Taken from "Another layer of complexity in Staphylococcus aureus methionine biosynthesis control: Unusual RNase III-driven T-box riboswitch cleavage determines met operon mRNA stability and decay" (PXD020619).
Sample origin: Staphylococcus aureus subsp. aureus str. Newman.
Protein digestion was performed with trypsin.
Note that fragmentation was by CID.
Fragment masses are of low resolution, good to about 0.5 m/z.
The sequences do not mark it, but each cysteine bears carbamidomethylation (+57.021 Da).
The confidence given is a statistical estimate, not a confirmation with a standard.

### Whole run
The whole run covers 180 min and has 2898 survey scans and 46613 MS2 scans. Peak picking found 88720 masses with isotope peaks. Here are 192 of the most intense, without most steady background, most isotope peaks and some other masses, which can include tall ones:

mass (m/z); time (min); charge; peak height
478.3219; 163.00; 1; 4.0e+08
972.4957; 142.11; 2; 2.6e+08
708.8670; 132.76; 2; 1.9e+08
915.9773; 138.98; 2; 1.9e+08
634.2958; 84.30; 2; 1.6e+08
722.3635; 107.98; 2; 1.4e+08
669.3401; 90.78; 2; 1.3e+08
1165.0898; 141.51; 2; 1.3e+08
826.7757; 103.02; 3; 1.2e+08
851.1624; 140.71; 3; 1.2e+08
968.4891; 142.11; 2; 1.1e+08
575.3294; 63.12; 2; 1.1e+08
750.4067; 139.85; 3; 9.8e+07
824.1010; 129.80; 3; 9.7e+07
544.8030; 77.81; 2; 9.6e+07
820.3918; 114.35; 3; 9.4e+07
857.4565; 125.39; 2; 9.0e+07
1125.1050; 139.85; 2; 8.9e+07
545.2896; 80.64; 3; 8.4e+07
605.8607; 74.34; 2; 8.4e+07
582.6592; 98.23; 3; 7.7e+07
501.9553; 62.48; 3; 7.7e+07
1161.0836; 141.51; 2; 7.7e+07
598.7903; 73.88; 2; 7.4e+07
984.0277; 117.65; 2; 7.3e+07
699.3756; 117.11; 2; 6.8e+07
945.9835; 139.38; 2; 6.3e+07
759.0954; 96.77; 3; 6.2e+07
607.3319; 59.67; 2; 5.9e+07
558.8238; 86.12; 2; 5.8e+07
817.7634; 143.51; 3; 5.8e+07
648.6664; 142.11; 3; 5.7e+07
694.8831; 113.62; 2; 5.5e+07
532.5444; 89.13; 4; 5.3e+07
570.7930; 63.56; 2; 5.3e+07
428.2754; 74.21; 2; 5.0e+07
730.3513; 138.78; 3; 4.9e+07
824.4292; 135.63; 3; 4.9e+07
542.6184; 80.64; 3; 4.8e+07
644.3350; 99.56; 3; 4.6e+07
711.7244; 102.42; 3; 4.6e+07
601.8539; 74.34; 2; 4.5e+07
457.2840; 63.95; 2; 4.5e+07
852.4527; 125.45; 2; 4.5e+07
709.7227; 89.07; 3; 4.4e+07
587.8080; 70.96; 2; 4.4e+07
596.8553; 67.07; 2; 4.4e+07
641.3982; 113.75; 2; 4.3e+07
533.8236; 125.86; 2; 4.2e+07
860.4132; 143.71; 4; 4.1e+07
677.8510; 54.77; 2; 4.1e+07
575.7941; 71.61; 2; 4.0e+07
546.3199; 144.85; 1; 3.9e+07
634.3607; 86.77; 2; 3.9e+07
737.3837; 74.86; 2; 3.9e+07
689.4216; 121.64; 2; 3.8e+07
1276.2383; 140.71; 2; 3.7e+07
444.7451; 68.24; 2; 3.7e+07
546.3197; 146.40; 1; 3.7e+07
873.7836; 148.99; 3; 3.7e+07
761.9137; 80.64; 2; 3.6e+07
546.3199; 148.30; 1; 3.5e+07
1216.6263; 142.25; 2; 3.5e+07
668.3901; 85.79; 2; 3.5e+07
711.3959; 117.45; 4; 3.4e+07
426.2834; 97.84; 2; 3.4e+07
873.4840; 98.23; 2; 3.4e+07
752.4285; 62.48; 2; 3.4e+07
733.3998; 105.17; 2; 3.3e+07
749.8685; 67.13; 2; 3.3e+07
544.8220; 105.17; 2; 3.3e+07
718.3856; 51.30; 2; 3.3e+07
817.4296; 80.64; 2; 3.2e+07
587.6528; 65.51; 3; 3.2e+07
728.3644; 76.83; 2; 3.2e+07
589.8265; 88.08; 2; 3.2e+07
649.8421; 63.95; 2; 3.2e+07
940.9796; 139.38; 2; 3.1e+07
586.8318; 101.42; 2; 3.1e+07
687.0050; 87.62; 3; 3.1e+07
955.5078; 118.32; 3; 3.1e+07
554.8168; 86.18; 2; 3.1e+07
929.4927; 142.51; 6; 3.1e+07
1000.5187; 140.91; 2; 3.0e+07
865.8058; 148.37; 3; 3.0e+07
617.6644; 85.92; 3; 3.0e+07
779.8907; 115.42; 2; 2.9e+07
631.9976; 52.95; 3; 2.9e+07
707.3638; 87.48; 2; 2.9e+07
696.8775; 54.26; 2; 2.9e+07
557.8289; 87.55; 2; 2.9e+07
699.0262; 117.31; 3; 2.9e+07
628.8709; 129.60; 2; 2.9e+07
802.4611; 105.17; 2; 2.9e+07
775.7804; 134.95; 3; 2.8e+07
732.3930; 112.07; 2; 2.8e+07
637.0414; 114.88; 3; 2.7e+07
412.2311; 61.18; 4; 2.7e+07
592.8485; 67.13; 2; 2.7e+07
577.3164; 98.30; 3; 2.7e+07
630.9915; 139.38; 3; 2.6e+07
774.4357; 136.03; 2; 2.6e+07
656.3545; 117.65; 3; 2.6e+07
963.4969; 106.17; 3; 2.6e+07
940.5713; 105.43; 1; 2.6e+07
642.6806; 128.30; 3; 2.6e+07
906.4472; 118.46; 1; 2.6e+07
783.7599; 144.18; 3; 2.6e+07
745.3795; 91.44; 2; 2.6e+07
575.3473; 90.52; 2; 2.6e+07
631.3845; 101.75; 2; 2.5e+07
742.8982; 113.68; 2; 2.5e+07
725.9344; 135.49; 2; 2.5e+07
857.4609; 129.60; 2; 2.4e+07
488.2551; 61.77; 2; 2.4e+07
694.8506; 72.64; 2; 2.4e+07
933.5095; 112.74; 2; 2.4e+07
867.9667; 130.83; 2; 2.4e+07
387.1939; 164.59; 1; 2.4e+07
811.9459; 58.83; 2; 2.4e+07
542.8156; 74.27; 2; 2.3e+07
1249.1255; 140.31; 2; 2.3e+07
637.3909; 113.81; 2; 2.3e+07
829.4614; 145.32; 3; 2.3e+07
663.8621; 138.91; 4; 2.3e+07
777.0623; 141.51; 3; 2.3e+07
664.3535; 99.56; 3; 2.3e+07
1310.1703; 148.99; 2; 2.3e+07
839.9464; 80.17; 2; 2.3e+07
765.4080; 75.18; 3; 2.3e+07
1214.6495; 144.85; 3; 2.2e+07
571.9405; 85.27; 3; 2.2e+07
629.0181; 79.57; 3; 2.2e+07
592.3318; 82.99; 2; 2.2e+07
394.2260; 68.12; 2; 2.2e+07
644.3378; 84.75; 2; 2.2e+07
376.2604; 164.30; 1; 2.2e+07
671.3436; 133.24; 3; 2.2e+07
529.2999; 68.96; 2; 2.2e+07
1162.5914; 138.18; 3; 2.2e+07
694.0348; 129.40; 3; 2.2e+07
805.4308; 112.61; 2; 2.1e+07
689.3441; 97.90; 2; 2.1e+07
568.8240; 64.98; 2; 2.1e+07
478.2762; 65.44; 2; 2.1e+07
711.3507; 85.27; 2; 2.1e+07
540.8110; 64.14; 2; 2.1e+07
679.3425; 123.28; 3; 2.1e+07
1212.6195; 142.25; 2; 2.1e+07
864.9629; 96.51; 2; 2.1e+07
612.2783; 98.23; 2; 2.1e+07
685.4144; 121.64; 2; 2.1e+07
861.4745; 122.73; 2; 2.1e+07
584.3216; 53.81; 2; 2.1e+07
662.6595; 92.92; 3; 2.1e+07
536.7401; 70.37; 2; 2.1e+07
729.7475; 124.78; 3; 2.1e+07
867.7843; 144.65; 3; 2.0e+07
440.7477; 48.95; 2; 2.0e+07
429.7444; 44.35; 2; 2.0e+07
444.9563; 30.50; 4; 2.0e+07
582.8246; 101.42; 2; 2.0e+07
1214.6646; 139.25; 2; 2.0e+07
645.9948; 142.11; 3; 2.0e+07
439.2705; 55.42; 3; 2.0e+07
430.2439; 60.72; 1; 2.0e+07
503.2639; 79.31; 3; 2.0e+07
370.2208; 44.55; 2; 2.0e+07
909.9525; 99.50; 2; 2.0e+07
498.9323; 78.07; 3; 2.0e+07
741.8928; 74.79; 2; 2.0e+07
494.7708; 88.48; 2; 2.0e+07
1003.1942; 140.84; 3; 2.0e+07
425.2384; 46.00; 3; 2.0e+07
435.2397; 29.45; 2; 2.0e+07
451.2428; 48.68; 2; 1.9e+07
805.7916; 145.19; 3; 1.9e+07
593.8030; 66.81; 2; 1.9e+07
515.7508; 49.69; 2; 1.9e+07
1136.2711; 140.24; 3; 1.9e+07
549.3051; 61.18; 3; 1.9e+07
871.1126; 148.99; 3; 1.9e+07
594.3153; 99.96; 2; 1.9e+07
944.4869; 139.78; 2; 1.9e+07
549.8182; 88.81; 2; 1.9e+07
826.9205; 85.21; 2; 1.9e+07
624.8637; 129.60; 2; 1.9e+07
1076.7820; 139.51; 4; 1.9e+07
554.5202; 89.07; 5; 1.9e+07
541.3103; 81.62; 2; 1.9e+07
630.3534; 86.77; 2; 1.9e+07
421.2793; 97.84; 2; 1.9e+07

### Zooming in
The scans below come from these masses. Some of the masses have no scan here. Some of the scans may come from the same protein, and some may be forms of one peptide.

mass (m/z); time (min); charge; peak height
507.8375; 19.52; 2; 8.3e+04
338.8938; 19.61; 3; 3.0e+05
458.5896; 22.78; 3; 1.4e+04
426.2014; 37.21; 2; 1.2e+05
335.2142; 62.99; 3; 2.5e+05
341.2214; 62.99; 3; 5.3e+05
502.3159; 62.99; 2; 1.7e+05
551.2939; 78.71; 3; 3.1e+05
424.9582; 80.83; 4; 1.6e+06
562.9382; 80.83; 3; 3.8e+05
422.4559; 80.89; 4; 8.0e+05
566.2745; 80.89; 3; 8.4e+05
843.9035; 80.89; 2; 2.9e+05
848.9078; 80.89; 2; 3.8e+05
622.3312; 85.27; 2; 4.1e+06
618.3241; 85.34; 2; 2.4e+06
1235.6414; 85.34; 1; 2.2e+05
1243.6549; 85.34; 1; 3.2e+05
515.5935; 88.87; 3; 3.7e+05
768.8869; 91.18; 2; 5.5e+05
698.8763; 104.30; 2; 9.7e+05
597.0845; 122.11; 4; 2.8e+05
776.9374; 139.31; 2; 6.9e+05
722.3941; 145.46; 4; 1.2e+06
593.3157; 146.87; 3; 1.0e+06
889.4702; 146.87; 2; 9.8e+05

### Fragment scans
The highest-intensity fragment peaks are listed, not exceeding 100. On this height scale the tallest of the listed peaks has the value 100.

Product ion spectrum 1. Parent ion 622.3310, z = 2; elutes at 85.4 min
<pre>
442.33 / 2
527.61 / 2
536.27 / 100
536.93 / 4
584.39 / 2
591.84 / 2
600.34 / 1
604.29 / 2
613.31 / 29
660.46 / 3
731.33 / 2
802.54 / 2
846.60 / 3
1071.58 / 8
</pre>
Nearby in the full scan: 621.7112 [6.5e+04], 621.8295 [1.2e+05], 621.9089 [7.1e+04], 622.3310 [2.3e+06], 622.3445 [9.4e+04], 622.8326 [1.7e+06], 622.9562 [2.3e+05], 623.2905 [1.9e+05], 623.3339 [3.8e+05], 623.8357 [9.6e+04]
Ion assignments: y4 (442.33); y9++ (536.27); b5 (584.39); parent-H2O++ (613.31); y6 (660.46); b6 (731.33); b7 (802.54); y7 (846.60); y9 or b10-H2O (1071.58)
Peptide candidates:
#1 ATPQWFASISK[Label:13C(6)15N(2)]: very high
Source protein: Isoleucine--tRNA ligase (ileS, A6QG93)

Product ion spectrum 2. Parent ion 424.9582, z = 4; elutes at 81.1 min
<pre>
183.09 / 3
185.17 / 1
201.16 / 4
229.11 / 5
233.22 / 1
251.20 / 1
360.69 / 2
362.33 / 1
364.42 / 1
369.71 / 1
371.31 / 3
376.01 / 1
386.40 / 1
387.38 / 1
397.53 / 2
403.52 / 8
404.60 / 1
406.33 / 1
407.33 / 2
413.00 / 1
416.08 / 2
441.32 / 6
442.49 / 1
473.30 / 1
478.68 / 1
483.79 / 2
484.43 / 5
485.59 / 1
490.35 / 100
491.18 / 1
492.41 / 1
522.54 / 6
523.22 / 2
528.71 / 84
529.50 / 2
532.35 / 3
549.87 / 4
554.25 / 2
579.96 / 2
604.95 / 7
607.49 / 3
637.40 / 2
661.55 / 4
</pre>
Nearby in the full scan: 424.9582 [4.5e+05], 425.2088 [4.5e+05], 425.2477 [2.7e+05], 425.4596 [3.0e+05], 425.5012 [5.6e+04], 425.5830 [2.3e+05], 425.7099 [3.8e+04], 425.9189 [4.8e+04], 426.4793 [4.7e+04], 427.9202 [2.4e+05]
Ion assignments: a2 (201.16); b2 (229.11); y2 (371.31); y11+++ (490.35); y12+++ or b9-H2O++ (528.71); y9++ (604.95); y10++ (661.55)
Peptide candidates:
#1 LDFITHSYPHDWR[Label:13C(6)15N(4)]: very high
Source protein: Isoleucine--tRNA ligase (ileS, A6QG93)

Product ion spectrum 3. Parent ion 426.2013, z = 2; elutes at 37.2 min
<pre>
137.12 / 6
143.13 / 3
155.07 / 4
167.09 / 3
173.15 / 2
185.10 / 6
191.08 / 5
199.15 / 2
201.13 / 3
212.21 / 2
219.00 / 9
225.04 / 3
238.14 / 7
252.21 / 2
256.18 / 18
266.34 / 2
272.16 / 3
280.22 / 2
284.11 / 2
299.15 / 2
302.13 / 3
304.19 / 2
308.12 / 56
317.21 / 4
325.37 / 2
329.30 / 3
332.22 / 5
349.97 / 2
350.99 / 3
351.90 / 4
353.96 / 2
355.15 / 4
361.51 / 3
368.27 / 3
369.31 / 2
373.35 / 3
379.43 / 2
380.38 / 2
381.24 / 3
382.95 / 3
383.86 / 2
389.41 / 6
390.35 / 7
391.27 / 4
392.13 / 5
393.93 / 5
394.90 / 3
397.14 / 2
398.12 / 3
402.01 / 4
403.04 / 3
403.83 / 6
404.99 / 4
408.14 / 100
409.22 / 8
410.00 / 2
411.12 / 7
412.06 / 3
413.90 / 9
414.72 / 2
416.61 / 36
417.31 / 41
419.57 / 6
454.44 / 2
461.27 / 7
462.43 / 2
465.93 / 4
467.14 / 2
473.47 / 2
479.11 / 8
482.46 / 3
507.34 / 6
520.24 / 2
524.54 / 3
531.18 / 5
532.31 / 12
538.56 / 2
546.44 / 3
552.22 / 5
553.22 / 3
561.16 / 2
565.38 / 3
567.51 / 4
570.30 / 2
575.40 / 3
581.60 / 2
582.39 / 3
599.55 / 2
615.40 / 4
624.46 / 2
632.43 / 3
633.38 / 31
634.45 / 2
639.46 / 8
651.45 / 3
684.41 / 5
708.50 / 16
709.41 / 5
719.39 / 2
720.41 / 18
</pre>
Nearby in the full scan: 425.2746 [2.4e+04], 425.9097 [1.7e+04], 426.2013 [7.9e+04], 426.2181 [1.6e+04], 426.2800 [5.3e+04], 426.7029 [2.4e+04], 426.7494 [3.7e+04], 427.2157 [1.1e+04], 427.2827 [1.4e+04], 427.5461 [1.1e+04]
Ion assignments: y1 (185.10); a2 (191.08); b2-H2O (201.13); b2 (219.00); b3-H2O (302.13); y2 (332.22); parent-H2O++ (417.31); y3 (461.27); y3 isotope (462.43); b5 (520.24); y4 (532.31); y5 (633.38); y5 isotope (634.45); y6 (720.41)
Peptide candidates:
#1 MSTAEFR[Label:13C(6)15N(4)]: very high
Source protein: Isoleucine--tRNA ligase (ileS, A6QG93)

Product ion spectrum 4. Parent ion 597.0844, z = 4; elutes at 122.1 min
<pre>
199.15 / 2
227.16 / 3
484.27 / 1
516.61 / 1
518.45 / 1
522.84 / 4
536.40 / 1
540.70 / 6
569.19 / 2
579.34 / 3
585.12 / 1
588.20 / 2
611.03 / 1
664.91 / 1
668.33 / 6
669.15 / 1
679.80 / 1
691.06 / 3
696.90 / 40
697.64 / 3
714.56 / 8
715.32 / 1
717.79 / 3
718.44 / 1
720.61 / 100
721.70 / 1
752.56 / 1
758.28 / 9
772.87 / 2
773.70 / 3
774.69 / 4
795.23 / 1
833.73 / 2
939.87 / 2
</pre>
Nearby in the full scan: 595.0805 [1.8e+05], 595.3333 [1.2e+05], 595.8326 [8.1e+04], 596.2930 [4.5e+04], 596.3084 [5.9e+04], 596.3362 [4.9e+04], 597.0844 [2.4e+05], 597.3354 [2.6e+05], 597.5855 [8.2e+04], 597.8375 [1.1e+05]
Ion assignments: b2 (227.16); y18+++ (696.90); b7 or y19+++ (720.61); y20+++ (758.28)
Peptide candidates:
#1 LLAPILVHTAEEVWSHTPHVK[Label:13C(6)15N(2)]: low
Source protein: Isoleucine--tRNA ligase (ileS, A6QG93), if the peptide is right

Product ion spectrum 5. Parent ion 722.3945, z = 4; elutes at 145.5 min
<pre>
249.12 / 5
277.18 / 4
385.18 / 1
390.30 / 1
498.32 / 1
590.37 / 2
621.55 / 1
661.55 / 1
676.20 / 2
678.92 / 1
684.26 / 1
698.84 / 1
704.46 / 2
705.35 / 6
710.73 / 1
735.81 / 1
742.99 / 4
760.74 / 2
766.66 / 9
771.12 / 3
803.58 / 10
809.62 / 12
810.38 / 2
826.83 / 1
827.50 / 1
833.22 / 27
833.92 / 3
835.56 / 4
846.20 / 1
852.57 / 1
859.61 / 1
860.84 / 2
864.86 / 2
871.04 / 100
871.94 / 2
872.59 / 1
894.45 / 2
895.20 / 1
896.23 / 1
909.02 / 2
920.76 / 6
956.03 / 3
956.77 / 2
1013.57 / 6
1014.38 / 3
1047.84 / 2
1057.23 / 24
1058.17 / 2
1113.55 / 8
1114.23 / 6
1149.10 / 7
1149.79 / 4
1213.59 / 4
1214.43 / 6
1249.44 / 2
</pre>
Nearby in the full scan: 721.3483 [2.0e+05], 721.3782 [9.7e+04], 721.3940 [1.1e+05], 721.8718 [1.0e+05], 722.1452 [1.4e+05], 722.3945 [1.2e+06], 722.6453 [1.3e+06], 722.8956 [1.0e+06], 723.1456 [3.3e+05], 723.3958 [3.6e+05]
Ion assignments: a2 (249.12); b2 (277.18); y18+++ (676.20); y19+++ (705.35); y20+++ (742.99); y21+++ (766.66); y13++ (771.12); y22-H2O+++ (803.58); y22+++ (809.62); y23+++ (833.22); y14++ (835.56); y15++ or y24+++ (871.04); y16++ (920.76); y17++ (956.03); y18++ (1013.57); y19++ (1057.23); y20++ (1113.55); y21++ (1149.10); y22++ (1213.59); y23++ (1249.44)
Peptide candidates:
#1 YIIAEALSDAVAEALDWDK[Label:13C(6)15N(2)]ASIK[Label:13C(6)15N(2)]LEK[Label:13C(6)15N(2)]: very high
Source protein: Isoleucine--tRNA ligase (ileS, A6QG93)

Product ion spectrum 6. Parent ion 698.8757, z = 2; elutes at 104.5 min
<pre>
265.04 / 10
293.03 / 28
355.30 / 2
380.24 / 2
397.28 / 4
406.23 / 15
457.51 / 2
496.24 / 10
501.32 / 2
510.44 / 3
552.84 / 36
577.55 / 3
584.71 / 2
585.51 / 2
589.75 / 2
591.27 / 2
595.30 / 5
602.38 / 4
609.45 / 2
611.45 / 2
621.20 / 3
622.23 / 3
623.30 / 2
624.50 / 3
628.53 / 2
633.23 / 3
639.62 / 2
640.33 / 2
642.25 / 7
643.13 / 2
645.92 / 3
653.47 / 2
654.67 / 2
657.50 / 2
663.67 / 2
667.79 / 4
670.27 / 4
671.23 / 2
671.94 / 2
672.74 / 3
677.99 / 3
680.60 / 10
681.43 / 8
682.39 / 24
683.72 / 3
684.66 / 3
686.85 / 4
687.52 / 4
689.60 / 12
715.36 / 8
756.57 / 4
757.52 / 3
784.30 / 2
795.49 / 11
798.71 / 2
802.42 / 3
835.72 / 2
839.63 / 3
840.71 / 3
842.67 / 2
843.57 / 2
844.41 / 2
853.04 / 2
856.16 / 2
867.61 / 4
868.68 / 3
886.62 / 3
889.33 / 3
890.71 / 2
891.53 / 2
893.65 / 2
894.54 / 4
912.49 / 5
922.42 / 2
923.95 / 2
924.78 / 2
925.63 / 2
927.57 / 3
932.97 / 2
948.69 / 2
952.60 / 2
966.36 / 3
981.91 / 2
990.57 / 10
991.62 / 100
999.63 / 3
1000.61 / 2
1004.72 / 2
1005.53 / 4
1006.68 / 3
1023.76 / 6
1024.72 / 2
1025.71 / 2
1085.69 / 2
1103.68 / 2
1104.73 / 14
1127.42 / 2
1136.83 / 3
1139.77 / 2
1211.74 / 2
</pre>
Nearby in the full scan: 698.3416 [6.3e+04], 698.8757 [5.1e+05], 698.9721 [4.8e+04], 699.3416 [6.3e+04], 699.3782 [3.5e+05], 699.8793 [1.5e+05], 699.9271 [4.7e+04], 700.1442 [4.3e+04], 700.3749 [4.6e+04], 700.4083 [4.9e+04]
Ion assignments: a2 (265.04); b2 (293.03); b3 (406.23); y9++ (496.24); y10++ (552.84); y5 (595.30); b5 (602.38); y6 (682.39); parent-H2O++ (689.60); b6 (715.36); y7 (795.49); b7 (802.42); y8 (894.54); y9 (991.62); y10 (1104.73)
Peptide candidates:
#1 YELPVISPIDDK[Label:13C(6)15N(2)]: very high
Source protein: Isoleucine--tRNA ligase (ileS, A6QG93)

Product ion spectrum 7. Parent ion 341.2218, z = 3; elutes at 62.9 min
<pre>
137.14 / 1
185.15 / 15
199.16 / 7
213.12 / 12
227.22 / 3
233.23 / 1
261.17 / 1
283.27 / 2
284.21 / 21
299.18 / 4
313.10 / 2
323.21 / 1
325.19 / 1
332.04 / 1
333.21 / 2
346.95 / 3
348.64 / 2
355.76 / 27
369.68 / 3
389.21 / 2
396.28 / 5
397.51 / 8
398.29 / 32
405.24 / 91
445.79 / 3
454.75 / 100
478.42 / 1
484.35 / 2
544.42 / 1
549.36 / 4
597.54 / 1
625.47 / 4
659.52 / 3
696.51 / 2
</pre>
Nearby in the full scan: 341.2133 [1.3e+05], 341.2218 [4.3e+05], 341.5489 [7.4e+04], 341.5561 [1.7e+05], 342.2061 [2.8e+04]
Ion assignments: y1 (185.15); b2 (227.22); y2 (284.21); y6++ (398.29); y7++ (454.75); y4 (544.42); b5 (625.47); y5 (659.52)
Peptide candidates:
#1 ILK[Label:13C(6)15N(2)]DFIVR[Label:13C(6)15N(4)]: very high
Source protein: Isoleucine--tRNA ligase (ileS, A6QG93)

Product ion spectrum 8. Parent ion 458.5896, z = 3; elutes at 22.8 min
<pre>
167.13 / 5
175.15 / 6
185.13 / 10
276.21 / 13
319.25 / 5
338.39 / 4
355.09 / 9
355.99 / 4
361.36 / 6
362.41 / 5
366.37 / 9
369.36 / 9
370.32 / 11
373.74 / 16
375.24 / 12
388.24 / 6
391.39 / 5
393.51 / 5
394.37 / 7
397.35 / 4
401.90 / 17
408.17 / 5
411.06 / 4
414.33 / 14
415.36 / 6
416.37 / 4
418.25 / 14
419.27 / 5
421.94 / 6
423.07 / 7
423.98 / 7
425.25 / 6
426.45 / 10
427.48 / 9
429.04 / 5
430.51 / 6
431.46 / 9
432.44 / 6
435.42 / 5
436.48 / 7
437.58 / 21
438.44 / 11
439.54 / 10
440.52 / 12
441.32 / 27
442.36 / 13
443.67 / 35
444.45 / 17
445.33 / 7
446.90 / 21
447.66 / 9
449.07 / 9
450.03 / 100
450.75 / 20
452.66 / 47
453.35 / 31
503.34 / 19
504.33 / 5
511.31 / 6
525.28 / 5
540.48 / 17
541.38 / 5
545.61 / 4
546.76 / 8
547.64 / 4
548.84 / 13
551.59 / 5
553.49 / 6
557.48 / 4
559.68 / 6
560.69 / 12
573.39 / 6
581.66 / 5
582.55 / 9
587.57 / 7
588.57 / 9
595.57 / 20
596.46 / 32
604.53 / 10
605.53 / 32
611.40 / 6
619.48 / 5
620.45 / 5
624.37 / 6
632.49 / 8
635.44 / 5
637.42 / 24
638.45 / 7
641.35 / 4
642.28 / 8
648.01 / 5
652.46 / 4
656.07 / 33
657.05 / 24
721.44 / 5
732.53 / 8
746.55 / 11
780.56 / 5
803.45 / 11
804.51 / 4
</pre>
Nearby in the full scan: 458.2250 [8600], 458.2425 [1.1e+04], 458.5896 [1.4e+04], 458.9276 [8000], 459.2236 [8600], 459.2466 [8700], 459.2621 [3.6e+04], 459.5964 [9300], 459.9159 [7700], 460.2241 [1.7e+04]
Ion assignments: no ion series assigned
Peptide candidates: no confident match

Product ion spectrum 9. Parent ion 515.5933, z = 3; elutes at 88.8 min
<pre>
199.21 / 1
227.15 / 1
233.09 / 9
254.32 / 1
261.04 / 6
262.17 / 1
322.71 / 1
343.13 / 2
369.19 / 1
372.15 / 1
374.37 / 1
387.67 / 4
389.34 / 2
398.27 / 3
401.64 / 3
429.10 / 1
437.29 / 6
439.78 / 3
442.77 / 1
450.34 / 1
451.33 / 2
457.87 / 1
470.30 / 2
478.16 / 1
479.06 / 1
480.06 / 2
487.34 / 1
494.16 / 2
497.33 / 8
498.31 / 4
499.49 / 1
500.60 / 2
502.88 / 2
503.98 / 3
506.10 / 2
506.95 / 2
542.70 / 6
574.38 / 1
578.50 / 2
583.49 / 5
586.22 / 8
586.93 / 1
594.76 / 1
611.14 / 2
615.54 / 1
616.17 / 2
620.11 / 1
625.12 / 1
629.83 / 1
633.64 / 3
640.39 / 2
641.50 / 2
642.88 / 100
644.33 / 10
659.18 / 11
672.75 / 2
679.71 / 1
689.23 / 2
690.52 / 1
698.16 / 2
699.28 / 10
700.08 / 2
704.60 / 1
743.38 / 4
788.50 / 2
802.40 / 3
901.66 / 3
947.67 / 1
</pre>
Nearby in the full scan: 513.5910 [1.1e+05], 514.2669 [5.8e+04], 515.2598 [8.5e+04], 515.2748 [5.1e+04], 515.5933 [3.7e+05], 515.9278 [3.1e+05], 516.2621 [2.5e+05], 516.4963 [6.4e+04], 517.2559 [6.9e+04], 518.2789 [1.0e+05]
Ion assignments: a2 (233.09); y4 (398.27); y10++ (542.70); y11++ (586.22); y12++ (642.88); y6 (644.33); y13++ (699.28); y7 (743.38); b7 (802.40); b8 (901.66)
Peptide candidates:
#1 FLLSHGFVMDGEGK[Label:13C(6)15N(2)]: very high
Source protein: Isoleucine--tRNA ligase (ileS, A6QG93)

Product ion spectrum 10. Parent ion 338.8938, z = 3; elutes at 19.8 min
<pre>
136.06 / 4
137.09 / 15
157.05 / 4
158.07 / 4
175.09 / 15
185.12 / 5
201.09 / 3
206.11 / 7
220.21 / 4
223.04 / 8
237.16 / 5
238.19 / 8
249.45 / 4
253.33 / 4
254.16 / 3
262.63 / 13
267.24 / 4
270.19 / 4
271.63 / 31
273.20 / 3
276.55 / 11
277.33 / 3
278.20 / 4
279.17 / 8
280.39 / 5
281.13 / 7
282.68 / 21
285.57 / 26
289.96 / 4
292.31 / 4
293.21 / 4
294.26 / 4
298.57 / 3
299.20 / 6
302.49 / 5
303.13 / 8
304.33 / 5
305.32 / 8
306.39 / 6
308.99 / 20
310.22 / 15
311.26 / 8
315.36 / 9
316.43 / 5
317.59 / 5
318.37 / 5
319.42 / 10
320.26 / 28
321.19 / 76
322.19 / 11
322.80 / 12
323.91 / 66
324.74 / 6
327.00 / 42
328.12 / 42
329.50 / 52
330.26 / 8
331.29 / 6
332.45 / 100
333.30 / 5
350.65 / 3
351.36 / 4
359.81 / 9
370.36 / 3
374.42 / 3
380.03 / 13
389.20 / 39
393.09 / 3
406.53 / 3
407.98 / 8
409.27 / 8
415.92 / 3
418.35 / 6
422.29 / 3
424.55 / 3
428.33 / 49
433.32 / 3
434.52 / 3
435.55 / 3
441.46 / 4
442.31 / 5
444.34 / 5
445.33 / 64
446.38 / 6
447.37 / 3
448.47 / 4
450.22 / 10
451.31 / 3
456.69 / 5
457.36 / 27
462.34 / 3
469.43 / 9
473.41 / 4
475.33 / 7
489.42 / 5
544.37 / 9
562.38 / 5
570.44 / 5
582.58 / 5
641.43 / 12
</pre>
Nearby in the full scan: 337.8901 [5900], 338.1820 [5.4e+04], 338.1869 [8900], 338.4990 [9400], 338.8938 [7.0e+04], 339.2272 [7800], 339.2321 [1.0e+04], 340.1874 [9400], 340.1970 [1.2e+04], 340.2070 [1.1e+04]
Ion assignments: y1 (185.12); b2 (238.19); y5++ (321.19); y2 (332.45); y6++ (389.20); y3 (445.33); y3 isotope (446.38); y7++ (457.36); y4 (544.37); b5 (570.44); y5 (641.43)
Peptide candidates:
#1 TK[Label:13C(6)15N(2)]K[Label:13C(6)15N(2)]PVIFR[Label:13C(6)15N(4)]: very high
Source protein: Isoleucine--tRNA ligase (ileS, A6QG93)

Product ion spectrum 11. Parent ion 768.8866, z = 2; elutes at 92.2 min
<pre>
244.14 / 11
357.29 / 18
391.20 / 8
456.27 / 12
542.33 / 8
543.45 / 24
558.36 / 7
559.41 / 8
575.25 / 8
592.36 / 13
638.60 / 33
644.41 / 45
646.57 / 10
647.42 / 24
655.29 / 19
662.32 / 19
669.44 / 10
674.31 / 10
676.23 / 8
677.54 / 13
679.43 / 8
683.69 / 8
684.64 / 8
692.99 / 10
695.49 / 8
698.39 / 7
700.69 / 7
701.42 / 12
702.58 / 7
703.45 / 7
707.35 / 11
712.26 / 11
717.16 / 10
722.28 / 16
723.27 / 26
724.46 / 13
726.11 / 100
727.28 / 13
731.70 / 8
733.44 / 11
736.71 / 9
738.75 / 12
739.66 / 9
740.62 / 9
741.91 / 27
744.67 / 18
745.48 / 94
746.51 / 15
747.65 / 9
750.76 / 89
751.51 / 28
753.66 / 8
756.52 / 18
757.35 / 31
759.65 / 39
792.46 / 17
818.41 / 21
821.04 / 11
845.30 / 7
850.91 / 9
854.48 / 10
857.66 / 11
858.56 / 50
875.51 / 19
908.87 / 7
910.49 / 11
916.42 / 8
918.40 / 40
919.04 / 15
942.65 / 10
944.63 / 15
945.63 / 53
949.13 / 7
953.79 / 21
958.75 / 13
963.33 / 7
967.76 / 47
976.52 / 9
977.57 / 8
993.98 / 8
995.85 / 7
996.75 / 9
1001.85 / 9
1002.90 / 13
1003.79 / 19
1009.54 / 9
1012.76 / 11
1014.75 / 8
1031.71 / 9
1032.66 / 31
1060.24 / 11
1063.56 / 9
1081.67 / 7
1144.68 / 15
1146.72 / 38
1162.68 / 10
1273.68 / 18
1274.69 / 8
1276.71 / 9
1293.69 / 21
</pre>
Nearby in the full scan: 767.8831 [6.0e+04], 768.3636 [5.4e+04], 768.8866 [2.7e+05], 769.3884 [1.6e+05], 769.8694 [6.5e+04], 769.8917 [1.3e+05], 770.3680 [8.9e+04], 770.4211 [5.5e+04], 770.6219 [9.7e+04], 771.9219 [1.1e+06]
Ion assignments: b2 (244.14); y3 (357.29); b3 (391.20); y4 (456.27); y5 (543.45); b5-NH3 (575.25); b5 (592.36); y12-H2O++ (638.60); y6 (644.41); y12++ (647.42); b6-NH3 (662.32); b6 (679.43); y13++ (740.62); y7 (745.48); y7 isotope (746.51); parent-H2O++ (759.65); b7 (792.46); y8 (858.56); b8-H2O (875.51); y9 (945.63); b9-H2O (976.52); y10-H2O (1014.75); y10 (1032.66); b10-H2O (1063.56); b10 (1081.67); y11 (1146.72); b11-H2O (1162.68); y12-NH3 (1276.71); y12 (1293.69)
Peptide candidates:
#1 GWFNSSITTSVATR[Label:13C(6)15N(4)]: very high
Source protein: Isoleucine--tRNA ligase (ileS, A6QG93)

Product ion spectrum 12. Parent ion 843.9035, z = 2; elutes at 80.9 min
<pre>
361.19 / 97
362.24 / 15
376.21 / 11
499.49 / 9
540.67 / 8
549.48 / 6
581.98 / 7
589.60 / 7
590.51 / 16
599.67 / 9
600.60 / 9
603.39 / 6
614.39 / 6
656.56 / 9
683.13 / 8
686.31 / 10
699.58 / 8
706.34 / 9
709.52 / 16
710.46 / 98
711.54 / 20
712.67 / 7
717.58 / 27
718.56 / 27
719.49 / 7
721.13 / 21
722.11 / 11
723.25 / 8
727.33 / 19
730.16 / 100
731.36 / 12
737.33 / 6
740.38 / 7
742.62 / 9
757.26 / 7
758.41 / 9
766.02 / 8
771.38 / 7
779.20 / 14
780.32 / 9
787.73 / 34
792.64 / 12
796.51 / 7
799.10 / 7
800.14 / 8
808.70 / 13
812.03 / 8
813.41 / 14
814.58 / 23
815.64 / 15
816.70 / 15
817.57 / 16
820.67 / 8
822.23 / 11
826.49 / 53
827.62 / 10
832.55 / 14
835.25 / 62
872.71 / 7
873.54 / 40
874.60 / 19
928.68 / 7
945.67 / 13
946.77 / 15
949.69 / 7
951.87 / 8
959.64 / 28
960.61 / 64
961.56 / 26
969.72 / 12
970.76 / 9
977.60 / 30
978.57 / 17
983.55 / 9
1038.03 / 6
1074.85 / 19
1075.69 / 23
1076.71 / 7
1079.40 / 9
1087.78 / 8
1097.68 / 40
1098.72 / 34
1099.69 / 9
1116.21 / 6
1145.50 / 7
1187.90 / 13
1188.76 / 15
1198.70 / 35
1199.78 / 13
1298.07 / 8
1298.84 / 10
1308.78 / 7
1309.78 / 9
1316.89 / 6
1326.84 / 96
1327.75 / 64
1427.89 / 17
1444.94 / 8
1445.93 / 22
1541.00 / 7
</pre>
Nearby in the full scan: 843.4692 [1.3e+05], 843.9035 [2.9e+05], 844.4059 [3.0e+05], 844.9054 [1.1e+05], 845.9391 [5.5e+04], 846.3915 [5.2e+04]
Ion assignments: y2 (361.19); y2 isotope (362.24); b3 (376.21); y8++ (549.48); b5 (590.51); y10++ (656.56); a6 (699.58); b6-H2O (709.52); y5 (710.46); y5 isotope (711.54); y11++ (730.16); y12++ (787.73); b7-H2O (796.51); b7 (814.58); b7 isotope (815.64); parent-H2O++ (835.25); y6 (873.54); y6 isotope (874.60); a8 (949.69); b8-H2O (959.64); y7 (960.61); y7 isotope (961.56); b8 (977.60); b8 isotope (978.57); y8 (1097.68); y8 isotope (1098.72); y9 (1198.70); y9 isotope (1199.78); b11-H2O (1308.78); b11 (1326.84); b11 isotope (1327.75)
Peptide candidates:
#1 LDFITHSYPHDWR: very high
Source protein: Isoleucine--tRNA ligase (ileS, A6QG93)

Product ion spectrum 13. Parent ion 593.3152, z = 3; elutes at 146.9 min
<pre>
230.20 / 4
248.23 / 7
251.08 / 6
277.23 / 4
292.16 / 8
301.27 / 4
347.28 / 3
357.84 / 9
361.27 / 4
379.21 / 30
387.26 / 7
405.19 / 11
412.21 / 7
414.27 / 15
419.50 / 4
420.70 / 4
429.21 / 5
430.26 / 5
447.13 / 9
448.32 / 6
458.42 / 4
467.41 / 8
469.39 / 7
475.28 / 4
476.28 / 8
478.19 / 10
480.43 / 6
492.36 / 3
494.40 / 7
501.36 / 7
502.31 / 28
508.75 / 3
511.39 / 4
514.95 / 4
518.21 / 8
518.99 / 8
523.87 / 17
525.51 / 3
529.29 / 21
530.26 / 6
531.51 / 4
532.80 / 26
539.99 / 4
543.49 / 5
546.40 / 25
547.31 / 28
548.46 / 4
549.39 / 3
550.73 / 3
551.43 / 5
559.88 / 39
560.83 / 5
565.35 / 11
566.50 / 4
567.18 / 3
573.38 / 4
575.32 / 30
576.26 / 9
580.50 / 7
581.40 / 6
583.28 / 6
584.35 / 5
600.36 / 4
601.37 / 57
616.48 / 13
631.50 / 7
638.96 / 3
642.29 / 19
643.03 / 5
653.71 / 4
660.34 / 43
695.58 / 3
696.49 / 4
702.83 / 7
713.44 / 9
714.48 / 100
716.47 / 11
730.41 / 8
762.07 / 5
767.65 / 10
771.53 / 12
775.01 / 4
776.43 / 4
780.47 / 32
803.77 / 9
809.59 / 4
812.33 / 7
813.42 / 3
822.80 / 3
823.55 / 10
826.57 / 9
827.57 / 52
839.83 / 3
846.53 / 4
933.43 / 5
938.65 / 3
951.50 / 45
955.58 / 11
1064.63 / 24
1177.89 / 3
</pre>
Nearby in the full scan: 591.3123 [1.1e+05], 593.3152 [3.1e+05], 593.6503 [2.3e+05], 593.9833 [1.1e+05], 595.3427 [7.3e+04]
Ion assignments: b3 (347.28); y6++ (357.84); y3 (387.26); y7++ (414.27); b4-H2O (430.26); b8-H2O++ (467.41); b8++ (476.28); y8++ (478.19); y4 (502.31); b9-H2O++ (523.87); b5-H2O (529.29); b9++ (532.80); b5 (547.31); b5 isotope (548.46); y9++ (559.88); y5 (601.37); y10++ (616.48); b6-H2O (642.29); b6 (660.34); y6 (714.48); y12++ (716.47); y13-H2O++ (771.53); y13++ (780.47); b7 (823.55); y7 (827.57); b8 (951.50); y8 (955.58); b9 (1064.63)
Peptide candidates:
#1 SMQTVLYQILVDMTK[Label:13C(6)15N(2)]: very high
Source protein: Isoleucine--tRNA ligase (ileS, A6QG93)

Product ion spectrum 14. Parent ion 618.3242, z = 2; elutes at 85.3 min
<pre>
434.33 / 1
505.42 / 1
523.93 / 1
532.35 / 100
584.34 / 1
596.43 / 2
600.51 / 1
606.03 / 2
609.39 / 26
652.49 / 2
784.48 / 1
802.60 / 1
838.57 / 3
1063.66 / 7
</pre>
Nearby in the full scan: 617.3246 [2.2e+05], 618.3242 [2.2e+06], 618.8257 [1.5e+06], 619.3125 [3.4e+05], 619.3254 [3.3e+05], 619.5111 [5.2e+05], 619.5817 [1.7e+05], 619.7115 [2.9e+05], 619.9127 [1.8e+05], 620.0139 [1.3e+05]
Relative to scan 1, the neutral mass is about 8.01 Da lighter. Shared peaks include scan 1's b5. Moved by the same mass, divided by the ion's charge: that scan's y4 to 434.33, y6 to 652.49, y7 to 838.57, y9++ to 532.35.
Ion assignments: y4 (434.33); y9++ (532.35); b5 (584.34); parent-H2O++ (609.39); y6 (652.49); b7-H2O (784.48); y7 (838.57); y9 (1063.66)
Peptide candidates:
#1 ATPQWFASISK: very high
Source protein: Isoleucine--tRNA ligase (ileS, A6QG93)

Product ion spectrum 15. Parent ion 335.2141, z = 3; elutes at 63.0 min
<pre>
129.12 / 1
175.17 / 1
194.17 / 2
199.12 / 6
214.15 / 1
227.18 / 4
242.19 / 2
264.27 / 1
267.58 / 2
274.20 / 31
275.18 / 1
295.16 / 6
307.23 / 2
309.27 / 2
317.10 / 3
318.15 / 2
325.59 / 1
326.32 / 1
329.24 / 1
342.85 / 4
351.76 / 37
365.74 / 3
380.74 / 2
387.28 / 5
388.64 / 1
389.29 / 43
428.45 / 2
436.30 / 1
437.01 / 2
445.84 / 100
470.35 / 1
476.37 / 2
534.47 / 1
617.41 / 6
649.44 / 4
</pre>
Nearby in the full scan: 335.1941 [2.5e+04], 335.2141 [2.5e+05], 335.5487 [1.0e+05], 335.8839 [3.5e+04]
Against scan 7, this peptide measures about 18.02 Da lighter. Recurring here: scan 7's b2. Moved by the same mass, divided by the ion's charge: scan 7's y6++ to 389.29, y7++ to 445.84.
Ion assignments: a2 (199.12); b2 (227.18); y2 (274.20); b5++ (309.27); b6++ (365.74); y3 (387.28); y6++ (389.29); y7++ (445.84); b4 (470.35); b5 (617.41); y5 (649.44)
Peptide candidates:
#1 ILKDFIVR: very high
Source protein: Isoleucine--tRNA ligase (ileS, A6QG93)

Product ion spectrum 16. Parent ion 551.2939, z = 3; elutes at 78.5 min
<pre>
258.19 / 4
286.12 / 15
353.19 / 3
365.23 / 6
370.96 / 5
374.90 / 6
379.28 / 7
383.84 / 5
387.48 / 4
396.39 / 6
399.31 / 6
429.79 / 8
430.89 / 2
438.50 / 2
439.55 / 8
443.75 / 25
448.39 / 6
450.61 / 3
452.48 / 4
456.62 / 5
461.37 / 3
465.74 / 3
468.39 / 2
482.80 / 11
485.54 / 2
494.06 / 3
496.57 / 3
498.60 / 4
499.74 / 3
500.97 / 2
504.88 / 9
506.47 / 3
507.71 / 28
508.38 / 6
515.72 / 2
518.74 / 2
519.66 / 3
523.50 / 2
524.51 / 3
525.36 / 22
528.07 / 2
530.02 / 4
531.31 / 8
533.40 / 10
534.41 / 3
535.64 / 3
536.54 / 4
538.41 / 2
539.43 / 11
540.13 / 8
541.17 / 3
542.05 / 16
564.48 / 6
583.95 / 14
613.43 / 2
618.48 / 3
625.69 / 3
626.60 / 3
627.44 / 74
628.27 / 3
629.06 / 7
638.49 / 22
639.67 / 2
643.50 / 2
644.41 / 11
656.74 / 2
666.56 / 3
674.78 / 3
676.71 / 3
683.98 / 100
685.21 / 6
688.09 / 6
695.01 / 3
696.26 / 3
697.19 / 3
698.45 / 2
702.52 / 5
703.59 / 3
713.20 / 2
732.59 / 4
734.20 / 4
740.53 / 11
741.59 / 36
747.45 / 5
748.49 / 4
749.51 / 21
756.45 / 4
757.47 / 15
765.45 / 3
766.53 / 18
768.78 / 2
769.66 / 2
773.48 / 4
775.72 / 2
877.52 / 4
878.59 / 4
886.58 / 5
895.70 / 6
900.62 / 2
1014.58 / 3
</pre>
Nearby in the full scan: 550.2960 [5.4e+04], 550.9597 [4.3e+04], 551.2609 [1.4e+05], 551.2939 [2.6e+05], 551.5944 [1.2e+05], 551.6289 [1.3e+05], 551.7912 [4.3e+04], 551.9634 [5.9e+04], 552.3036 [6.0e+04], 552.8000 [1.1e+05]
Ion assignments: y3 (396.39); y7-H2O++ (439.55); b7++ (443.75); y8++ (504.88); b8++ (507.71); y4 (525.36); b5-NH3 (627.44); b5-NH3 isotope (628.27); y5 (638.49); y5 isotope (639.67); b5 (644.41); b12-H2O++ (740.53); b12++ or y6-NH3 (749.51); b6 (757.47); y6 (766.53); b7 (886.58); b8 (1014.58)
Peptide candidates:
#1 CK[Label:13C(6)15N(2)]EFALEQIELQK[Label:13C(6)15N(2)]: very high
Source protein: Isoleucine--tRNA ligase (ileS, A6QG93)

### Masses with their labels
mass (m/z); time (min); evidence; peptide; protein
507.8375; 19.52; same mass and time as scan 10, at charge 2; TK[Label:13C(6)15N(2)]K[Label:13C(6)15N(2)]PVIFR[Label:13C(6)15N(4)]; ileS
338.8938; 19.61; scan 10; TK[Label:13C(6)15N(2)]K[Label:13C(6)15N(2)]PVIFR[Label:13C(6)15N(4)]; ileS
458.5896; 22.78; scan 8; unassigned; -
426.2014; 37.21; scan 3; MSTAEFR[Label:13C(6)15N(4)]; ileS
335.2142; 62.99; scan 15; ILKDFIVR; ileS
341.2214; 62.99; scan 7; ILK[Label:13C(6)15N(2)]DFIVR[Label:13C(6)15N(4)]; ileS
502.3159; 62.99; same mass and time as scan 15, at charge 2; ILKDFIVR; ileS
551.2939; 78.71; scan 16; CK[Label:13C(6)15N(2)]EFALEQIELQK[Label:13C(6)15N(2)]; ileS
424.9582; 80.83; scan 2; LDFITHSYPHDWR[Label:13C(6)15N(4)]; ileS
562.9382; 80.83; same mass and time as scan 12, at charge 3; LDFITHSYPHDWR; ileS
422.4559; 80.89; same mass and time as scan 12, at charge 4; LDFITHSYPHDWR; ileS
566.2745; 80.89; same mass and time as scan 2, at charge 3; LDFITHSYPHDWR[Label:13C(6)15N(4)]; ileS
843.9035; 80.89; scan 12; LDFITHSYPHDWR; ileS
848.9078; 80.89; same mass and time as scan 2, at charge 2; LDFITHSYPHDWR[Label:13C(6)15N(4)]; ileS
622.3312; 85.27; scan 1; ATPQWFASISK[Label:13C(6)15N(2)]; ileS
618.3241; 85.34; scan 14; ATPQWFASISK; ileS
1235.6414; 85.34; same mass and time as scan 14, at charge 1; ATPQWFASISK; ileS
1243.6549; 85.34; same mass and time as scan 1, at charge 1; ATPQWFASISK[Label:13C(6)15N(2)]; ileS
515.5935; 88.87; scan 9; FLLSHGFVMDGEGK[Label:13C(6)15N(2)]; ileS
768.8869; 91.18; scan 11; GWFNSSITTSVATR[Label:13C(6)15N(4)]; ileS
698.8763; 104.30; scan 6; YELPVISPIDDK[Label:13C(6)15N(2)]; ileS
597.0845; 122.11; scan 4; LLAPILVHTAEEVWSHTPHVK[Label:13C(6)15N(2)] (only a guess); ileS, if the peptide is right
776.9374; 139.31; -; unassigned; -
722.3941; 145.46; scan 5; YIIAEALSDAVAEALDWDK[Label:13C(6)15N(2)]ASIK[Label:13C(6)15N(2)]LEK[Label:13C(6)15N(2)]; ileS
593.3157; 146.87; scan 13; SMQTVLYQILVDMTK[Label:13C(6)15N(2)]; ileS
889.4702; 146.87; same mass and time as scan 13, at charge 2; SMQTVLYQILVDMTK[Label:13C(6)15N(2)]; ileS

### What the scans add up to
- Scans 1, 2, 3, 5, 6, 7, 9, 10, 11, 12, 13, 14, 15 and 16: 11 peptides of Isoleucine--tRNA ligase (ileS, A6QG93). These scans cover residues 72-79, 115-121, 124-136, 261-286, 341-352, 387-418, 561-574, 581-594 and 740-754 of its 917 residues. Scan 4 may belong here too.